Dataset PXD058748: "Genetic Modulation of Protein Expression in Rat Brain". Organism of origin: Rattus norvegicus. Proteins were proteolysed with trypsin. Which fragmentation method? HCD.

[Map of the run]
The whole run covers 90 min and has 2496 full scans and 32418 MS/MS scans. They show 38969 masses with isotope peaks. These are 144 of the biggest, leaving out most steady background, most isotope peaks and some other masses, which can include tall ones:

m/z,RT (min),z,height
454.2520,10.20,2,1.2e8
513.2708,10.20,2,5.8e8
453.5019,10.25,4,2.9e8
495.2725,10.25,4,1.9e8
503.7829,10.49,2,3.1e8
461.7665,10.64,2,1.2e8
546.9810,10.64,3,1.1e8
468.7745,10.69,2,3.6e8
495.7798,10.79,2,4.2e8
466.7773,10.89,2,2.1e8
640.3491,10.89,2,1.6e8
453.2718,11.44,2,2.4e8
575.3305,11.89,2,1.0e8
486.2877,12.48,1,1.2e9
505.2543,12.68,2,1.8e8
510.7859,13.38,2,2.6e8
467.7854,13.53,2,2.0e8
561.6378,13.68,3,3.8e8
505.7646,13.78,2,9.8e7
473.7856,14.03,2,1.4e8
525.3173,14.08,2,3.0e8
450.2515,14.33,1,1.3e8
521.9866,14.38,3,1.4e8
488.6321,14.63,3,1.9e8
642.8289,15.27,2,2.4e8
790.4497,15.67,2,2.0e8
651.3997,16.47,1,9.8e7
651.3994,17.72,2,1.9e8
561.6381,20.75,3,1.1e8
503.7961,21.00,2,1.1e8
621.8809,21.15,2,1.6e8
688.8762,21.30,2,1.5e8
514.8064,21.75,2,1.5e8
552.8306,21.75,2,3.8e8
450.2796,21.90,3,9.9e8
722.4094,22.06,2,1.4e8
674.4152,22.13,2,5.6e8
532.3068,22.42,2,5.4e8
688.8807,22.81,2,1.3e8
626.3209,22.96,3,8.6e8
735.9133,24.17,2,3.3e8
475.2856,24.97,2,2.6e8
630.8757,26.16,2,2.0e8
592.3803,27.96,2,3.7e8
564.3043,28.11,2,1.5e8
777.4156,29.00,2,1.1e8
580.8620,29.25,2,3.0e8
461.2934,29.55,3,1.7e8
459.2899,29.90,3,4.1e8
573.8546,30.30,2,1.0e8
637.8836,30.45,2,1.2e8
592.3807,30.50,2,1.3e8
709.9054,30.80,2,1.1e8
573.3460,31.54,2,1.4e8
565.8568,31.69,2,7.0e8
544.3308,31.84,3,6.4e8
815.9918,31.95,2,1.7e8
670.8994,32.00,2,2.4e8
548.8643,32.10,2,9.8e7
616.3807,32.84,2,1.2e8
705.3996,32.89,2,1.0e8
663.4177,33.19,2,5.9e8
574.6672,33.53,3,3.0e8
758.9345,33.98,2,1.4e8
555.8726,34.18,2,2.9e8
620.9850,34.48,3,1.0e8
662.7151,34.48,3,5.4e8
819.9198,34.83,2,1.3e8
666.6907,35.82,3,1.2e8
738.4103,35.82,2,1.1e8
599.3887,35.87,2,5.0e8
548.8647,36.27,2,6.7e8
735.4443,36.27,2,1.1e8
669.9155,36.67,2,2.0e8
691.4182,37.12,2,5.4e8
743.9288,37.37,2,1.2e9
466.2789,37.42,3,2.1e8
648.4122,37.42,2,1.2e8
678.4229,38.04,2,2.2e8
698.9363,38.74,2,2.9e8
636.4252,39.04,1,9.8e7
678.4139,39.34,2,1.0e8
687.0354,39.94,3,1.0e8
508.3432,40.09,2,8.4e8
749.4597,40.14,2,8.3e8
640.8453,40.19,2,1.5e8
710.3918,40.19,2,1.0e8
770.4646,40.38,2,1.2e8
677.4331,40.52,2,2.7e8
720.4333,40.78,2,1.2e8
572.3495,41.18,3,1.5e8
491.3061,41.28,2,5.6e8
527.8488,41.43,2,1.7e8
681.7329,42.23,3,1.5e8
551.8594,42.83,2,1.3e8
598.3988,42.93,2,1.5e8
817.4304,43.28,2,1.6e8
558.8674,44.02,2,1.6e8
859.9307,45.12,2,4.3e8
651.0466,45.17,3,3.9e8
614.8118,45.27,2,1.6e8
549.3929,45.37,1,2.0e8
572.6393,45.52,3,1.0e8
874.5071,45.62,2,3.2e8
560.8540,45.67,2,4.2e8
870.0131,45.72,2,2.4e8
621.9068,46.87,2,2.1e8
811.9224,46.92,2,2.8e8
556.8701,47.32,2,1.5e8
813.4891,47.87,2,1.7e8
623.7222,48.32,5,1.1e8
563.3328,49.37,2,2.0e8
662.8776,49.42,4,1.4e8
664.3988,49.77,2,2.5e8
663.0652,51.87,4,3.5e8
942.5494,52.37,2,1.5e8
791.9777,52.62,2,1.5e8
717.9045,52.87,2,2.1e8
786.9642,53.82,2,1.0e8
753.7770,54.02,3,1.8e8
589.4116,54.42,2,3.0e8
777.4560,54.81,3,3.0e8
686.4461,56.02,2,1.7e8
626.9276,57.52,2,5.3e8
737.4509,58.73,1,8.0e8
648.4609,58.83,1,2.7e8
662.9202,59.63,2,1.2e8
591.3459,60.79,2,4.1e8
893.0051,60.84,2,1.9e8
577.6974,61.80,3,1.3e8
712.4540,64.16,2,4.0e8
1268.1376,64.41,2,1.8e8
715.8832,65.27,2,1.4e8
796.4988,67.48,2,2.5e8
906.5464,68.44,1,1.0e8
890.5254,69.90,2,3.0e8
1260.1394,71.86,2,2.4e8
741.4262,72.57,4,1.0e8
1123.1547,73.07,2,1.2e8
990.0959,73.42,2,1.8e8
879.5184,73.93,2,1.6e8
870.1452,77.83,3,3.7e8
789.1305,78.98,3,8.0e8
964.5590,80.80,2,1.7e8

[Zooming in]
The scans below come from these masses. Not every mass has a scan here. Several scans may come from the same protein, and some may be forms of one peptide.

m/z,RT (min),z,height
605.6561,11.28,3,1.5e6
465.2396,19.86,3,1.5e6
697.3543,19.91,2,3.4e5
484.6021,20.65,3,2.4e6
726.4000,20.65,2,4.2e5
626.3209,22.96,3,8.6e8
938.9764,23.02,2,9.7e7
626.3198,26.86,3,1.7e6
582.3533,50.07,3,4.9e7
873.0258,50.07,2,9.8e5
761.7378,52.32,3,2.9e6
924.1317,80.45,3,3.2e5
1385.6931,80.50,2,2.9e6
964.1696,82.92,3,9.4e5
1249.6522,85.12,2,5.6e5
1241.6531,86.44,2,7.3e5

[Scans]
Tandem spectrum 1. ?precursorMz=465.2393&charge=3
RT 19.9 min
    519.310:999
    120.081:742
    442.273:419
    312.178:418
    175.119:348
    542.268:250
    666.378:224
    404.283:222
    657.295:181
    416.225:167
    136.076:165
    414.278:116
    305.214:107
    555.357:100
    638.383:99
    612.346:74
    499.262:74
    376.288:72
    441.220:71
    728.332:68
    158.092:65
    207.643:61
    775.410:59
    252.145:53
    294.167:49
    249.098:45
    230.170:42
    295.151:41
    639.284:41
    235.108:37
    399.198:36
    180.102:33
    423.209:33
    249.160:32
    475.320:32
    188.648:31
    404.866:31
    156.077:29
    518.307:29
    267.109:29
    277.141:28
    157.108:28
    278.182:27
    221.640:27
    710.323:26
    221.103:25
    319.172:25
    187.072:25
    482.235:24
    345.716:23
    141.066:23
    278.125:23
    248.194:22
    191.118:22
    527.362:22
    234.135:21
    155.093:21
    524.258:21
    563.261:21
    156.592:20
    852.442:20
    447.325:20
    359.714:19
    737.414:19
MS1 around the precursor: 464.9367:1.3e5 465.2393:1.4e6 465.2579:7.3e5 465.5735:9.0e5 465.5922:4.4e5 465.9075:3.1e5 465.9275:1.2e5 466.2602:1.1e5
Assignment: [TMTpro]-VDFADTEHR
Chance of being right: 99%
From: RNA-binding protein 15 (Rbm15, M0R3Z8)
Peak labels: imm(F) 120.08 | y2++ 156.59 | y1-H2O+ 157.11 | y1-NH3+ 158.09 | y1+ 175.12 | int. AD 187.07 | int. EH-H2O 249.10 | int. EH 267.11 | y2-H2O+ 294.17 | y2-NH3+ 295.15 | tag ion 305.21 | y2+ 312.18 | a1+ 376.29 | b1+ 404.28 | y3-H2O+ 423.21 | y3+ 441.22 | b2+ 519.31 | y4-H2O+ 524.26 | y4+ 542.27 | a3+ 638.38 | y5-H2O+ 639.28 | y5+ 657.30 | b3+ 666.38 | y6-H2O+ 710.32 | y6+ 728.33 | b4+ 737.41 | b5+ 852.44

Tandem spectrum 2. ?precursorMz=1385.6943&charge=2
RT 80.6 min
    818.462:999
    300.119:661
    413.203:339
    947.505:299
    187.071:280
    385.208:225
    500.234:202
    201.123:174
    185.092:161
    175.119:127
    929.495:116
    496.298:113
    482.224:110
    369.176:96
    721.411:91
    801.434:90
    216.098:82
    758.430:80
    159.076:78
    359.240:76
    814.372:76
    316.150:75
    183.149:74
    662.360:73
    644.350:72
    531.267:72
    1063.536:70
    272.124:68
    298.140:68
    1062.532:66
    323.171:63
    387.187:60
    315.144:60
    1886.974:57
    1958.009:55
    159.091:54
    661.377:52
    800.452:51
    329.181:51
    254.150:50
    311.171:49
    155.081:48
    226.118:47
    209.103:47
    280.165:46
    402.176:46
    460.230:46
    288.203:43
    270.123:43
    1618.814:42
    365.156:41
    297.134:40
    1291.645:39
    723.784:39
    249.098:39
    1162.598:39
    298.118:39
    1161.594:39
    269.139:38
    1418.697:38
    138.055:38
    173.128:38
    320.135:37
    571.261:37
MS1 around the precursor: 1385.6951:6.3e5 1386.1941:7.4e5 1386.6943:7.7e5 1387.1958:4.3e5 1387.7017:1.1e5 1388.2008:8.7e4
Assignment: [Acetyl]-AADISQWAGPLSLQEVDEPPQHALR
Chance of being right: 99%
From: Phosphatidylethanolamine-binding protein 1 (Pebp1, P31044)
Peak labels: int. GP 155.08 | int. AD-CO 159.08 | imm(W) 159.09 | int. IS-CO 173.13 | y1+ 175.12 | b2+ 185.09 | int. AD 187.07 | int. IS 201.12 | int. HA 209.10 | int. SQ 216.10 | int. PQ 226.12 | a3+ 272.12 | y2+ 288.20 | int. DIS-H2O 298.14 | b3+ 300.12 | int. ISQ-H2O 311.17 | int. QW 315.14 | int. DIS 316.15 | int. PPQ 323.17 | int. ISQ 329.18 | y3+ 359.24 | a4+ 385.21 | int. ADIS 387.19 | int. SQW 402.18 | b4+ 413.20 | int. PPQH 460.23 | b5-H2O+ 482.22 | y4+ 496.30 | b5+ 500.23 | int. PPQHA 531.27 | int. PPQHAL 644.35 | y6+ 721.41 | y7-NH3+ 801.43 | b7+ 814.37 | y7+ 818.46 | y8-H2O+ 929.50 | y8+ 947.51 | y9+ 1062.53 | y19-NH3++ 1063.54 | y10+ 1161.59 | y10+ M+1 1162.60 | y12+ 1418.70 | y14+ 1618.81

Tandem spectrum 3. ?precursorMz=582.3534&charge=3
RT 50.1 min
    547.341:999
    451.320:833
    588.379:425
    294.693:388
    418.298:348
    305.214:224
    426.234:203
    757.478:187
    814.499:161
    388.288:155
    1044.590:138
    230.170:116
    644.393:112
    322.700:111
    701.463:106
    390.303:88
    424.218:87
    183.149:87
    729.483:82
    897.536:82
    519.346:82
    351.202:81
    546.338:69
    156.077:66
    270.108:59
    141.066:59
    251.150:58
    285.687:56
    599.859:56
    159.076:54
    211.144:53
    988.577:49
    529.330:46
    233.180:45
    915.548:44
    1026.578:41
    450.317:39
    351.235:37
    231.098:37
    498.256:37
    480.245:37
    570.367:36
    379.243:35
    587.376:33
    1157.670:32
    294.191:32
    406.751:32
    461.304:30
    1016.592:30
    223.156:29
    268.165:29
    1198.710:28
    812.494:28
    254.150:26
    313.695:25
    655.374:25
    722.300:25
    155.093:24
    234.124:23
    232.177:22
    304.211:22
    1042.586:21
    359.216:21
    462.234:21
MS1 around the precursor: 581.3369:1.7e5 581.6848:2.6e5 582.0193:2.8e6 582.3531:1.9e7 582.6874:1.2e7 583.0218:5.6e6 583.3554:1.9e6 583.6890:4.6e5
Assignment: [TMTpro]-LEPLGTELHK[TMTpro]
Chance of being right: 99%
From: Apolipoprotein A-I (Apoa1, P04639)
Peak labels: int. GT-H2O 141.07 | int. GT 159.08 | int. PL-CO 183.15 | int. PL 211.14 | int. LH-CO 223.16 | int. TE 231.10 | int. LH 251.15 | int. PLG 268.17 | y2++ 294.69 | tag ion 305.21 | y3++ 351.24 | a1+ 390.30 | y4-H2O++ 406.75 | b1+ 418.30 | y1+ 451.32 | int. PLGTE 498.26 | a2+ 519.35 | b2-H2O+ 529.33 | b2+ 547.34 | y2-H2O+ 570.37 | y2+ 588.38 | y8++ 599.86 | b3+ 644.39 | y9-H2O++ 655.37 | y3+ 701.46 | a4+ 729.48 | b4+ 757.48 | y4-H2O+ 812.49 | b5+ 814.50 | b6-H2O+ 897.54 | b6+ 915.55 | y6+ 988.58 | a7+ 1016.59 | b7-H2O+ 1026.58 | b7+ 1044.59 | b8+ 1157.67 | y8+ 1198.71

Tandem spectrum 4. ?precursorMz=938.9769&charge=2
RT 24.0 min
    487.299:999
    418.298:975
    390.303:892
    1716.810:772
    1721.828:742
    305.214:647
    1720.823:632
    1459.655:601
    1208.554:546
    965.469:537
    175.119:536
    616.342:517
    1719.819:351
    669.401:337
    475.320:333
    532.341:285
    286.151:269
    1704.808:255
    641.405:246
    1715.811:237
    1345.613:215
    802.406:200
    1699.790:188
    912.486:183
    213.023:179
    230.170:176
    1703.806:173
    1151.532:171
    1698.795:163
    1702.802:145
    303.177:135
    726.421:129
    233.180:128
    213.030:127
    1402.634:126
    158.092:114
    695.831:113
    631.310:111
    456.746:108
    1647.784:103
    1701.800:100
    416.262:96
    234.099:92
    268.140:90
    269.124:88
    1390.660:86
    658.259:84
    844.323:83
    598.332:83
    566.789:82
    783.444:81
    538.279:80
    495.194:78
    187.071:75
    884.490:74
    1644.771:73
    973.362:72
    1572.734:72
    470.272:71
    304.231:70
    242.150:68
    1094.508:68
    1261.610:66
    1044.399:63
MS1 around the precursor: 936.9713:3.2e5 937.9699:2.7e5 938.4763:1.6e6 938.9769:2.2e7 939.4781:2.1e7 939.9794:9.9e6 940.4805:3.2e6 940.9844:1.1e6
Assignment: [TMTpro]-IGGHGGEYGEEALQR
Chance of being right: 99%
From: Hemoglobin subunit alpha-1/2 (Hba1, P01946) (or a close relative)
Peak labels: y1-NH3+ 158.09 | y1+ 175.12 | int. GE 187.07 | int. LQ 242.15 | y2-NH3+ 286.15 | y2+ 303.18 | tag ion 305.21 | a1+ 390.30 | y3+ 416.26 | b1+ 418.30 | b7++ 456.75 | y4-NH3+ 470.27 | b2+ 475.32 | y4+ 487.30 | b3+ 532.34 | b8++ 538.28 | b9++ 566.79 | y5-H2O+ 598.33 | y5+ 616.34 | b10++ 631.31 | a4+ 641.41 | b4+ 669.40 | b11++ 695.83 | b5+ 726.42 | b6+ 783.44 | y7+ 802.41 | a7+ 884.49 | b7+ 912.49 | y8+ 965.47 | y9+ 1094.51 | y10+ 1151.53 | y11+ 1208.55 | b10+ 1261.61 | y12+ 1345.61 | b11+ 1390.66 | y13+ 1402.63 | y14+ 1459.66

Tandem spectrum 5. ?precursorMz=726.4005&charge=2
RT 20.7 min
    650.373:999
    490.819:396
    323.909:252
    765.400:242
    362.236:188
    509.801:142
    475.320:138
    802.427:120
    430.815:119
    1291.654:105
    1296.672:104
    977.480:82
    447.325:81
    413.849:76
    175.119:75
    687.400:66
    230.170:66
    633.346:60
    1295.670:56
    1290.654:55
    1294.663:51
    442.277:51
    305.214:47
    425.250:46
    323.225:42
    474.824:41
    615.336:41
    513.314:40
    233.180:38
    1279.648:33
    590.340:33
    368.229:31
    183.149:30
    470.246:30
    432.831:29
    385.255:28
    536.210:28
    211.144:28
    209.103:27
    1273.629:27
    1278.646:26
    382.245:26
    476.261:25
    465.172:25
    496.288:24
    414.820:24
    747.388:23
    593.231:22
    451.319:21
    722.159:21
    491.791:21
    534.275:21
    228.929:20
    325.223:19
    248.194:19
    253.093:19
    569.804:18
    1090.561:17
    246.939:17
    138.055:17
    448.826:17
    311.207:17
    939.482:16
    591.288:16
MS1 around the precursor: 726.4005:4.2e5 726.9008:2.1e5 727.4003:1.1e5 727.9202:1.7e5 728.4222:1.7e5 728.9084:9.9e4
Assignment: [TMTpro]-GLPDDHAGPIR
Chance of being right: 99%
From: Alanyl-tRNA editing protein Aarsd1 (Aarsd1, Q5XI97)
Peak labels: y1+ 175.12 | int. LP-CO 183.15 | int. HA 209.10 | int. LP 211.14 | int. DH 253.09 | tag ion 305.21 | b1+ 362.24 | y3-NH3+ 368.23 | y3+ 385.26 | y4-NH3+ 425.25 | y4+ 442.28 | a2+ 447.33 | int. PDDH 465.17 | b6++ 470.25 | b2+ 475.32 | y5-NH3+ 496.29 | y5+ 513.31 | b8++ 534.28 | int. PDDHA 536.21 | int. PDDHAG 593.23 | y6-NH3+ 633.35 | y6+ 650.37 | b4+ 687.40 | y7-H2O+ 747.39 | y7+ 765.40 | b5+ 802.43 | b6+ 939.48 | y9+ 977.48 | y10+ 1090.56

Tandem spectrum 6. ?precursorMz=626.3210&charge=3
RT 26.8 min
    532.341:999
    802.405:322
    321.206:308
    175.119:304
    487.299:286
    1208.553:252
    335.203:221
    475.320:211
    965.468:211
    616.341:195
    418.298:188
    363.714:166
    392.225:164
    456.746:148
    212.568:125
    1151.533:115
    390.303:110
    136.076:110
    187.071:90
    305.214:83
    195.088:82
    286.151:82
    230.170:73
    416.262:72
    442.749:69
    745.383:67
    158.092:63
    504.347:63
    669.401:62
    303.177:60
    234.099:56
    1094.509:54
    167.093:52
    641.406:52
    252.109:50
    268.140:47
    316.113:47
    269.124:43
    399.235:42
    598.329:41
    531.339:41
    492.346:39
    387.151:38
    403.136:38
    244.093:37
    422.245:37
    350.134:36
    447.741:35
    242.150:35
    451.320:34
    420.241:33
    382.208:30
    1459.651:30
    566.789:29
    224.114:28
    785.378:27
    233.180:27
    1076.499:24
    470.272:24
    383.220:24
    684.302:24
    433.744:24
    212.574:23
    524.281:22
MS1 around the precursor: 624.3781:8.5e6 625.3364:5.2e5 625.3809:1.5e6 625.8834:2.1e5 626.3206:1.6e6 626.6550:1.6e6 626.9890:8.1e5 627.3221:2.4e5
Same neutral mass as scan 4, at another charge, but 3 min later. Recurring here: scan 4's y4+, y5+, y7+, y8+, y9+, y10+, y11+ and y14+.
Assignment: [TMTpro]-IGGHGGEYGEEALQR
Chance of being right: 99%
From: Hemoglobin subunit alpha-1/2 (Hba1, P01946) (or a close relative)
Peak labels: imm(Y) 136.08 | y1-NH3+ 158.09 | int. GH-CO 167.09 | y1+ 175.12 | int. GE 187.07 | int. GH 195.09 | int. LQ 242.15 | int. GGE 244.09 | int. GGH 252.11 | y2-NH3+ 286.15 | y2+ 303.18 | tag ion 305.21 | int. GEE 316.11 | b4++ 335.20 | int. GEY 350.13 | b5++ 363.71 | b6-H2O++ 383.22 | int. GEEA 387.15 | a1+ 390.30 | b6++ 392.23 | y3-NH3+ 399.24 | y3+ 416.26 | b1+ 418.30 | b7-H2O++ 447.74 | b7++ 456.75 | y4-NH3+ 470.27 | b2+ 475.32 | y4+ 487.30 | a3+ 504.35 | b3+ 532.34 | b9++ 566.79 | y5-H2O+ 598.33 | y5+ 616.34 | a4+ 641.41 | b4+ 669.40 | y6+ 745.38 | y7-NH3+ 785.38 | y7+ 802.41 | y8+ 965.47 | y9-H2O+ 1076.50 | y9+ 1094.51 | y10+ 1151.53 | y11+ 1208.55 | y14+ 1459.65

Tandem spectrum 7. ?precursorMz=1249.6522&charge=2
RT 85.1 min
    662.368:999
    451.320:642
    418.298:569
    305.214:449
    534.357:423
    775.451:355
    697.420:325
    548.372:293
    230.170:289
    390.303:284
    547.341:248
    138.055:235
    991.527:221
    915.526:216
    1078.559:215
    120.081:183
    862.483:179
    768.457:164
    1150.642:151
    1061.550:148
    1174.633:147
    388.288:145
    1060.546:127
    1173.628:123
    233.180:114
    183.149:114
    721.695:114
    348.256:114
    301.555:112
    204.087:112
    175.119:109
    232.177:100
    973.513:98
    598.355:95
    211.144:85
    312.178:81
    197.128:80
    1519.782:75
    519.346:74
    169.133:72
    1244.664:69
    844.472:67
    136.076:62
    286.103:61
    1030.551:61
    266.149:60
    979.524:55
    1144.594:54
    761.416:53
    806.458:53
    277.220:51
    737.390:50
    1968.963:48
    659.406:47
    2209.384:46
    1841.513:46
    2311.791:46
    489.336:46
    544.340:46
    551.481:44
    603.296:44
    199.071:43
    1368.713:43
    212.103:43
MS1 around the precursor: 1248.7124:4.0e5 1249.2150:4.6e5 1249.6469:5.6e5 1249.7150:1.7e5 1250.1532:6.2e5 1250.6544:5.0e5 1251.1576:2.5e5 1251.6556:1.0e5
Assignment: [TMTpro]-LEDLSESIVNDFAYM[Oxidation]K[TMTpro]
Chance of being right: 99%
From: Transmembrane emp24 domain-containing protein 10 (Tmed10, Q63584)
Peak labels: imm(F) 120.08 | imm(Y) 136.08 | tag ion 305.21 | a1+ 390.30 | b1+ 418.30 | y1+ 451.32 | a2+ 519.35 | y2-CH4SO+ 534.36 | b2+ 547.34 | y2+ 598.36 | b3+ 662.37 | y3-CH4SO+ 697.42 | y3+ 761.42 | y4-CH4SO+ 768.46 | b4+ 775.45 | b5-H2O+ 844.47 | b5+ 862.48 | y5-CH4SO+ 915.53 | b6-H2O+ 973.51 | y5+ 979.52 | b6+ 991.53 | y6-CH4SO+ 1030.55 | b7-H2O+ 1060.55 | b7-H2O+ M+1 1061.55 | b7+ 1078.56 | y7-CH4SO+ 1144.59 | b8-H2O+ 1173.63 | b8-H2O+ M+1 1174.63 | b11+ 1519.78

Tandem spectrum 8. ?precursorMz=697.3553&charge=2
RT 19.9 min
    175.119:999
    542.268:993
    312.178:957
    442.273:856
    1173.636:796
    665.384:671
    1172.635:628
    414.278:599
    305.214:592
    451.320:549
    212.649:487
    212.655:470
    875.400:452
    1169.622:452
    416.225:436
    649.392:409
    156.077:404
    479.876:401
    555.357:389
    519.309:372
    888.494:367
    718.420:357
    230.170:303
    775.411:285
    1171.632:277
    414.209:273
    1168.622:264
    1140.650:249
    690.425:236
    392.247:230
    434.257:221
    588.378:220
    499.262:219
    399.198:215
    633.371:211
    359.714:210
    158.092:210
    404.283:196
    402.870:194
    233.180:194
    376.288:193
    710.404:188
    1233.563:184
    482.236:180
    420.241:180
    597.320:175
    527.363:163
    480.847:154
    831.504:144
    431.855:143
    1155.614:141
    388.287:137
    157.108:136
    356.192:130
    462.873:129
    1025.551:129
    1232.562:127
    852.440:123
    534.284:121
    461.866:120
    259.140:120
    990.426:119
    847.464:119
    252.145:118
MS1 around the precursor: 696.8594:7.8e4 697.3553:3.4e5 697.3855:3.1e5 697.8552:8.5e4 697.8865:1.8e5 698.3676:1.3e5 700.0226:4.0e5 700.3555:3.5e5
The same neutral mass as scan 1, in a different charge state and at about the same time. Shared peaks include that scan's b1+, b2+, b5+, y1+, y2+ and y4+.
Assignment: [TMTpro]-VDFADTEHR
Chance of being right: 95%
From: RNA-binding protein 15 (Rbm15, M0R3Z8)
Peak labels: y1-H2O+ 157.11 | y1-NH3+ 158.09 | y1+ 175.12 | tag ion 305.21 | y2+ 312.18 | a1+ 376.29 | b1+ 404.28 | b2+ 519.31 | y4+ 542.27 | b5+ 852.44 | y7+ 875.40 | y8+ 990.43

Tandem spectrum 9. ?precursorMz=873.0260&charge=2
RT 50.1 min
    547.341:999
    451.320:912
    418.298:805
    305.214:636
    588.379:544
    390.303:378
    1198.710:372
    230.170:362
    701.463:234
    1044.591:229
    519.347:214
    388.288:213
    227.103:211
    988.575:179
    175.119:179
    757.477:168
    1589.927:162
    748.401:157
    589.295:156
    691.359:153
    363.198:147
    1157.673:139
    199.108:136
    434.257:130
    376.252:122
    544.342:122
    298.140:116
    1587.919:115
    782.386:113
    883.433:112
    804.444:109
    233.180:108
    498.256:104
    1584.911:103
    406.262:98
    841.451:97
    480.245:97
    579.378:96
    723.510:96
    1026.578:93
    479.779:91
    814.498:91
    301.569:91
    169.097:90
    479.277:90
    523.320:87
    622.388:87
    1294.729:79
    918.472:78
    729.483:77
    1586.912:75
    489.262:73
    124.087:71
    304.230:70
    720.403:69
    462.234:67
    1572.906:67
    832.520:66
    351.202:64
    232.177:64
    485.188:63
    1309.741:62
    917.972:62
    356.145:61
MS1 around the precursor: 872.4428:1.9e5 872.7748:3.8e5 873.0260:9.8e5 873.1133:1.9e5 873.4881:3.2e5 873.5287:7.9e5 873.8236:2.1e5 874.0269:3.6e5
Same neutral mass as scan 3, in a different charge state and at about the same time. The peaks in common include that scan's b5+, b7+, b8+, y1+, y2+, y3+, y6+ and y8+.
Assignment: [TMTpro]-LEPLGTELHK[TMTpro]
Chance of being right: 99%
From: Apolipoprotein A-I (Apoa1, P04639)
Peak labels: int. EP-CO 199.11 | int. EP 227.10 | tag ion 305.21 | a1+ 390.30 | b1+ 418.30 | y1+ 451.32 | int. PLGTE 498.26 | a2+ 519.35 | b2+ 547.34 | y2+ 588.38 | y3+ 701.46 | a4+ 729.48 | b4+ 757.48 | b5+ 814.50 | y6+ 988.58 | b7-H2O+ 1026.58 | b7+ 1044.59 | b8+ 1157.67 | y8+ 1198.71 | b9+ 1294.73 | y9-H2O+ 1309.74

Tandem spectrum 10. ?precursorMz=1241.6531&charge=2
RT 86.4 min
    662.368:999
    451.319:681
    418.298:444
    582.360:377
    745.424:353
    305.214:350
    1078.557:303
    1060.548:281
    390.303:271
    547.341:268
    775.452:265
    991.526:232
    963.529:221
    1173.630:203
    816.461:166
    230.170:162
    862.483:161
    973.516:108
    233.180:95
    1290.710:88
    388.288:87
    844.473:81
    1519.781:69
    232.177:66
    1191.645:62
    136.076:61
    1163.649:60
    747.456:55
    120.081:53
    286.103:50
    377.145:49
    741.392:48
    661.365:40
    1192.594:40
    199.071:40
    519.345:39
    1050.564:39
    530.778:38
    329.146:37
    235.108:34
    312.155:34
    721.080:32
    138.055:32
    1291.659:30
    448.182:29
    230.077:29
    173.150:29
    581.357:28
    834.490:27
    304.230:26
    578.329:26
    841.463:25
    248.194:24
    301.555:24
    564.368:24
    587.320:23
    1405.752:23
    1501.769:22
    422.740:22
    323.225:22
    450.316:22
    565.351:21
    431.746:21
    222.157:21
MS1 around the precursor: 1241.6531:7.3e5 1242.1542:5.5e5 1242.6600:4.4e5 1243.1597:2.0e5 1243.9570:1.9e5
Compared with scan 7, this peptide measures about 16.00 Da lighter. Recurring here: that scan's b2+, b3+, b4+, b5+, b6+, b7+, b11+ and y1+. Moved by the same mass: that scan's y2+ to 582.36, y3+ to 745.42, y5+ to 963.53.
Assignment: [TMTpro]-LEDLSESIVNDFAYMK[TMTpro]
Chance of being right: 99%
From: Transmembrane emp24 domain-containing protein 10 (Tmed10, Q63584)
Peak labels: imm(F) 120.08 | imm(Y) 136.08 | int. ND 230.08 | int. AY 235.11 | tag ion 305.21 | int. VND 329.15 | int. NDF 377.15 | a1+ 390.30 | b1+ 418.30 | int. NDFA 448.18 | y1+ 451.32 | a2+ 519.35 | b2+ 547.34 | y2+ 582.36 | b3+ 662.37 | y3+ 745.42 | a4+ 747.46 | b4+ 775.45 | y4+ 816.46 | a5+ 834.49 | b5-H2O+ 844.47 | b5+ 862.48 | y5+ 963.53 | b6-H2O+ 973.52 | b6+ 991.53 | a7+ 1050.56 | b7-H2O+ 1060.55 | b7+ 1078.56 | a8+ 1163.65 | b8-H2O+ 1173.63 | b8+ 1191.65 | y7+ 1192.59 | b9+ 1290.71 | y8+ 1291.66 | b11-H2O+ 1501.77 | b11+ 1519.78

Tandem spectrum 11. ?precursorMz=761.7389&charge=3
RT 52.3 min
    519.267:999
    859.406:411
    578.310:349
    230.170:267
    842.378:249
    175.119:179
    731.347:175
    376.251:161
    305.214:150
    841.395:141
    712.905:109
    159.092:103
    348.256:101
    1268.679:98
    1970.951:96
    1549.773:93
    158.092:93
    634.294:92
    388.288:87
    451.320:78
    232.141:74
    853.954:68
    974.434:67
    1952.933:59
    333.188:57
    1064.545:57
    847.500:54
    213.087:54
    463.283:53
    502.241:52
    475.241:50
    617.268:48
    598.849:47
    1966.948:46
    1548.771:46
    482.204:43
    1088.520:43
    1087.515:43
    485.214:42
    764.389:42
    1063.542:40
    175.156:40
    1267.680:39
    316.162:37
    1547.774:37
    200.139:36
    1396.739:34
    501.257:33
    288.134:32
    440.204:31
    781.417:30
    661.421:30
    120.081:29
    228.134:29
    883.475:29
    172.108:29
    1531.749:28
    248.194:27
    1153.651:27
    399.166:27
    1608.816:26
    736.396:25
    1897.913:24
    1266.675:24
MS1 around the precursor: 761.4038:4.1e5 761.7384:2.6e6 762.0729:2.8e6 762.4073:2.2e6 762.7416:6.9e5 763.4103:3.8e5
Assignment: [TMTpro]-ASDWK[TMTpro]LDQPDWTGR
Chance of being right: 99%
From: Adaptin ear-binding coat-associated protein 1 (Necap1, P69682)
Peak labels: y1-NH3+ 158.09 | imm(W) 159.09 | y1+ 175.12 | int. PD 213.09 | y2+ 232.14 | int. WT 288.13 | tag ion 305.21 | y3-NH3+ 316.16 | y3+ 333.19 | a1+ 348.26 | b1+ 376.25 | int. PDW 399.17 | b2+ 463.28 | y4-H2O+ 501.26 | y4-NH3+ 502.24 | y4+ 519.27 | b3+ 578.31 | b5++ 598.85 | y5-NH3+ 617.27 | y5+ 634.29 | int. K[TMTpro]LD 661.42 | b7++ 712.91 | y6+ 731.35 | a4+ 736.40 | b4+ 764.39 | y7-H2O+ 841.40 | y7-NH3+ 842.38 | int. DWK[TMTpro]L 847.50 | y7+ 859.41 | y8+ 974.43 | y9+ 1087.52 | y9+ M+1 1088.52

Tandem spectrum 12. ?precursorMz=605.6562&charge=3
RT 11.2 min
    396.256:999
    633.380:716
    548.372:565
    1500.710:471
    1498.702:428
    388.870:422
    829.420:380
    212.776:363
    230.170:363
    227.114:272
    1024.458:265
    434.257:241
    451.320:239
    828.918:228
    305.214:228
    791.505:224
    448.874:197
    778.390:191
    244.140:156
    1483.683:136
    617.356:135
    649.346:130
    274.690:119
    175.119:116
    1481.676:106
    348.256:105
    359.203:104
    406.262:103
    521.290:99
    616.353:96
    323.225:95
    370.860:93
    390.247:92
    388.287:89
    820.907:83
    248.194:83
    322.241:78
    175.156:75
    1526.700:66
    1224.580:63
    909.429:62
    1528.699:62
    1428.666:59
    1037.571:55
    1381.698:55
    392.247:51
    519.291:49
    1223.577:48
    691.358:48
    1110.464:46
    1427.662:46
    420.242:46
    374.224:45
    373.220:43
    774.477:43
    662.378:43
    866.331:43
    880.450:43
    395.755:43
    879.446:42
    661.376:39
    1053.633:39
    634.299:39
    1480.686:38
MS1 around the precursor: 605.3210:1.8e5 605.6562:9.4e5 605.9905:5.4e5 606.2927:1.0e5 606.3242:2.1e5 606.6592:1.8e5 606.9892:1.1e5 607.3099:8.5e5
Assignment: [TMTpro]-ESQEMDSRPK[TMTpro]
Chance of being right: 99%
From: Adaptin ear-binding coat-associated protein 1 (Necap1, P69682)
Peak labels: y2++ 274.69 | tag ion 305.21 | y4++ 396.26 | a1+ 406.26 | b1+ 434.26 | y1+ 451.32 | y6++ 519.29 | b2+ 521.29 | y2+ 548.37 | b8++ 634.30 | b3+ 649.35 | y9++ 691.36 | y4-NH3+ 774.48 | b4+ 778.39 | y4+ 791.51 | b5+ 909.43 | b6+ 1024.46 | y6+ 1037.57 | y9+ 1381.70

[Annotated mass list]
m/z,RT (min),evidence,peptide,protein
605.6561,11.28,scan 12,[TMTpro]-ESQEMDSRPK[TMTpro],Necap1
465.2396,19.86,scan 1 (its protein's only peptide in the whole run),[TMTpro]-VDFADTEHR,Rbm15 (rests on one peptide)
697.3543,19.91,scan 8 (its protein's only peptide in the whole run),[TMTpro]-VDFADTEHR,Rbm15 (rests on one peptide)
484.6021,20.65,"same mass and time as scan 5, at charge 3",[TMTpro]-GLPDDHAGPIR,Aarsd1
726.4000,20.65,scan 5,[TMTpro]-GLPDDHAGPIR,Aarsd1
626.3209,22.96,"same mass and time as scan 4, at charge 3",[TMTpro]-IGGHGGEYGEEALQR,Hba1 (or a close relative)
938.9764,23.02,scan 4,[TMTpro]-IGGHGGEYGEEALQR,Hba1 (or a close relative)
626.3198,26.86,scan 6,[TMTpro]-IGGHGGEYGEEALQR,Hba1 (or a close relative)
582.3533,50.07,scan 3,[TMTpro]-LEPLGTELHK[TMTpro],Apoa1
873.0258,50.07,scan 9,[TMTpro]-LEPLGTELHK[TMTpro],Apoa1
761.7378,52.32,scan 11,[TMTpro]-ASDWK[TMTpro]LDQPDWTGR,Necap1
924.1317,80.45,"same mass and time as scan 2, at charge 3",[Acetyl]-AADISQWAGPLSLQEVDEPPQHALR,Pebp1
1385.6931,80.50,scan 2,[Acetyl]-AADISQWAGPLSLQEVDEPPQHALR,Pebp1
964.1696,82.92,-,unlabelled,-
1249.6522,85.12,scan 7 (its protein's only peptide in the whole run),[TMTpro]-LEDLSESIVNDFAYM[Oxidation]K[TMTpro],Tmed10 (rests on one peptide)
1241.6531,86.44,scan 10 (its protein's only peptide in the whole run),[TMTpro]-LEDLSESIVNDFAYMK[TMTpro],Tmed10 (rests on one peptide)

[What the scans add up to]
- Scans 11 and 12: 2 peptides of Adaptin ear-binding coat-associated protein 1 (Necap1, P69682). These scans cover residues 33-46 and 139-148 of its 277 residues.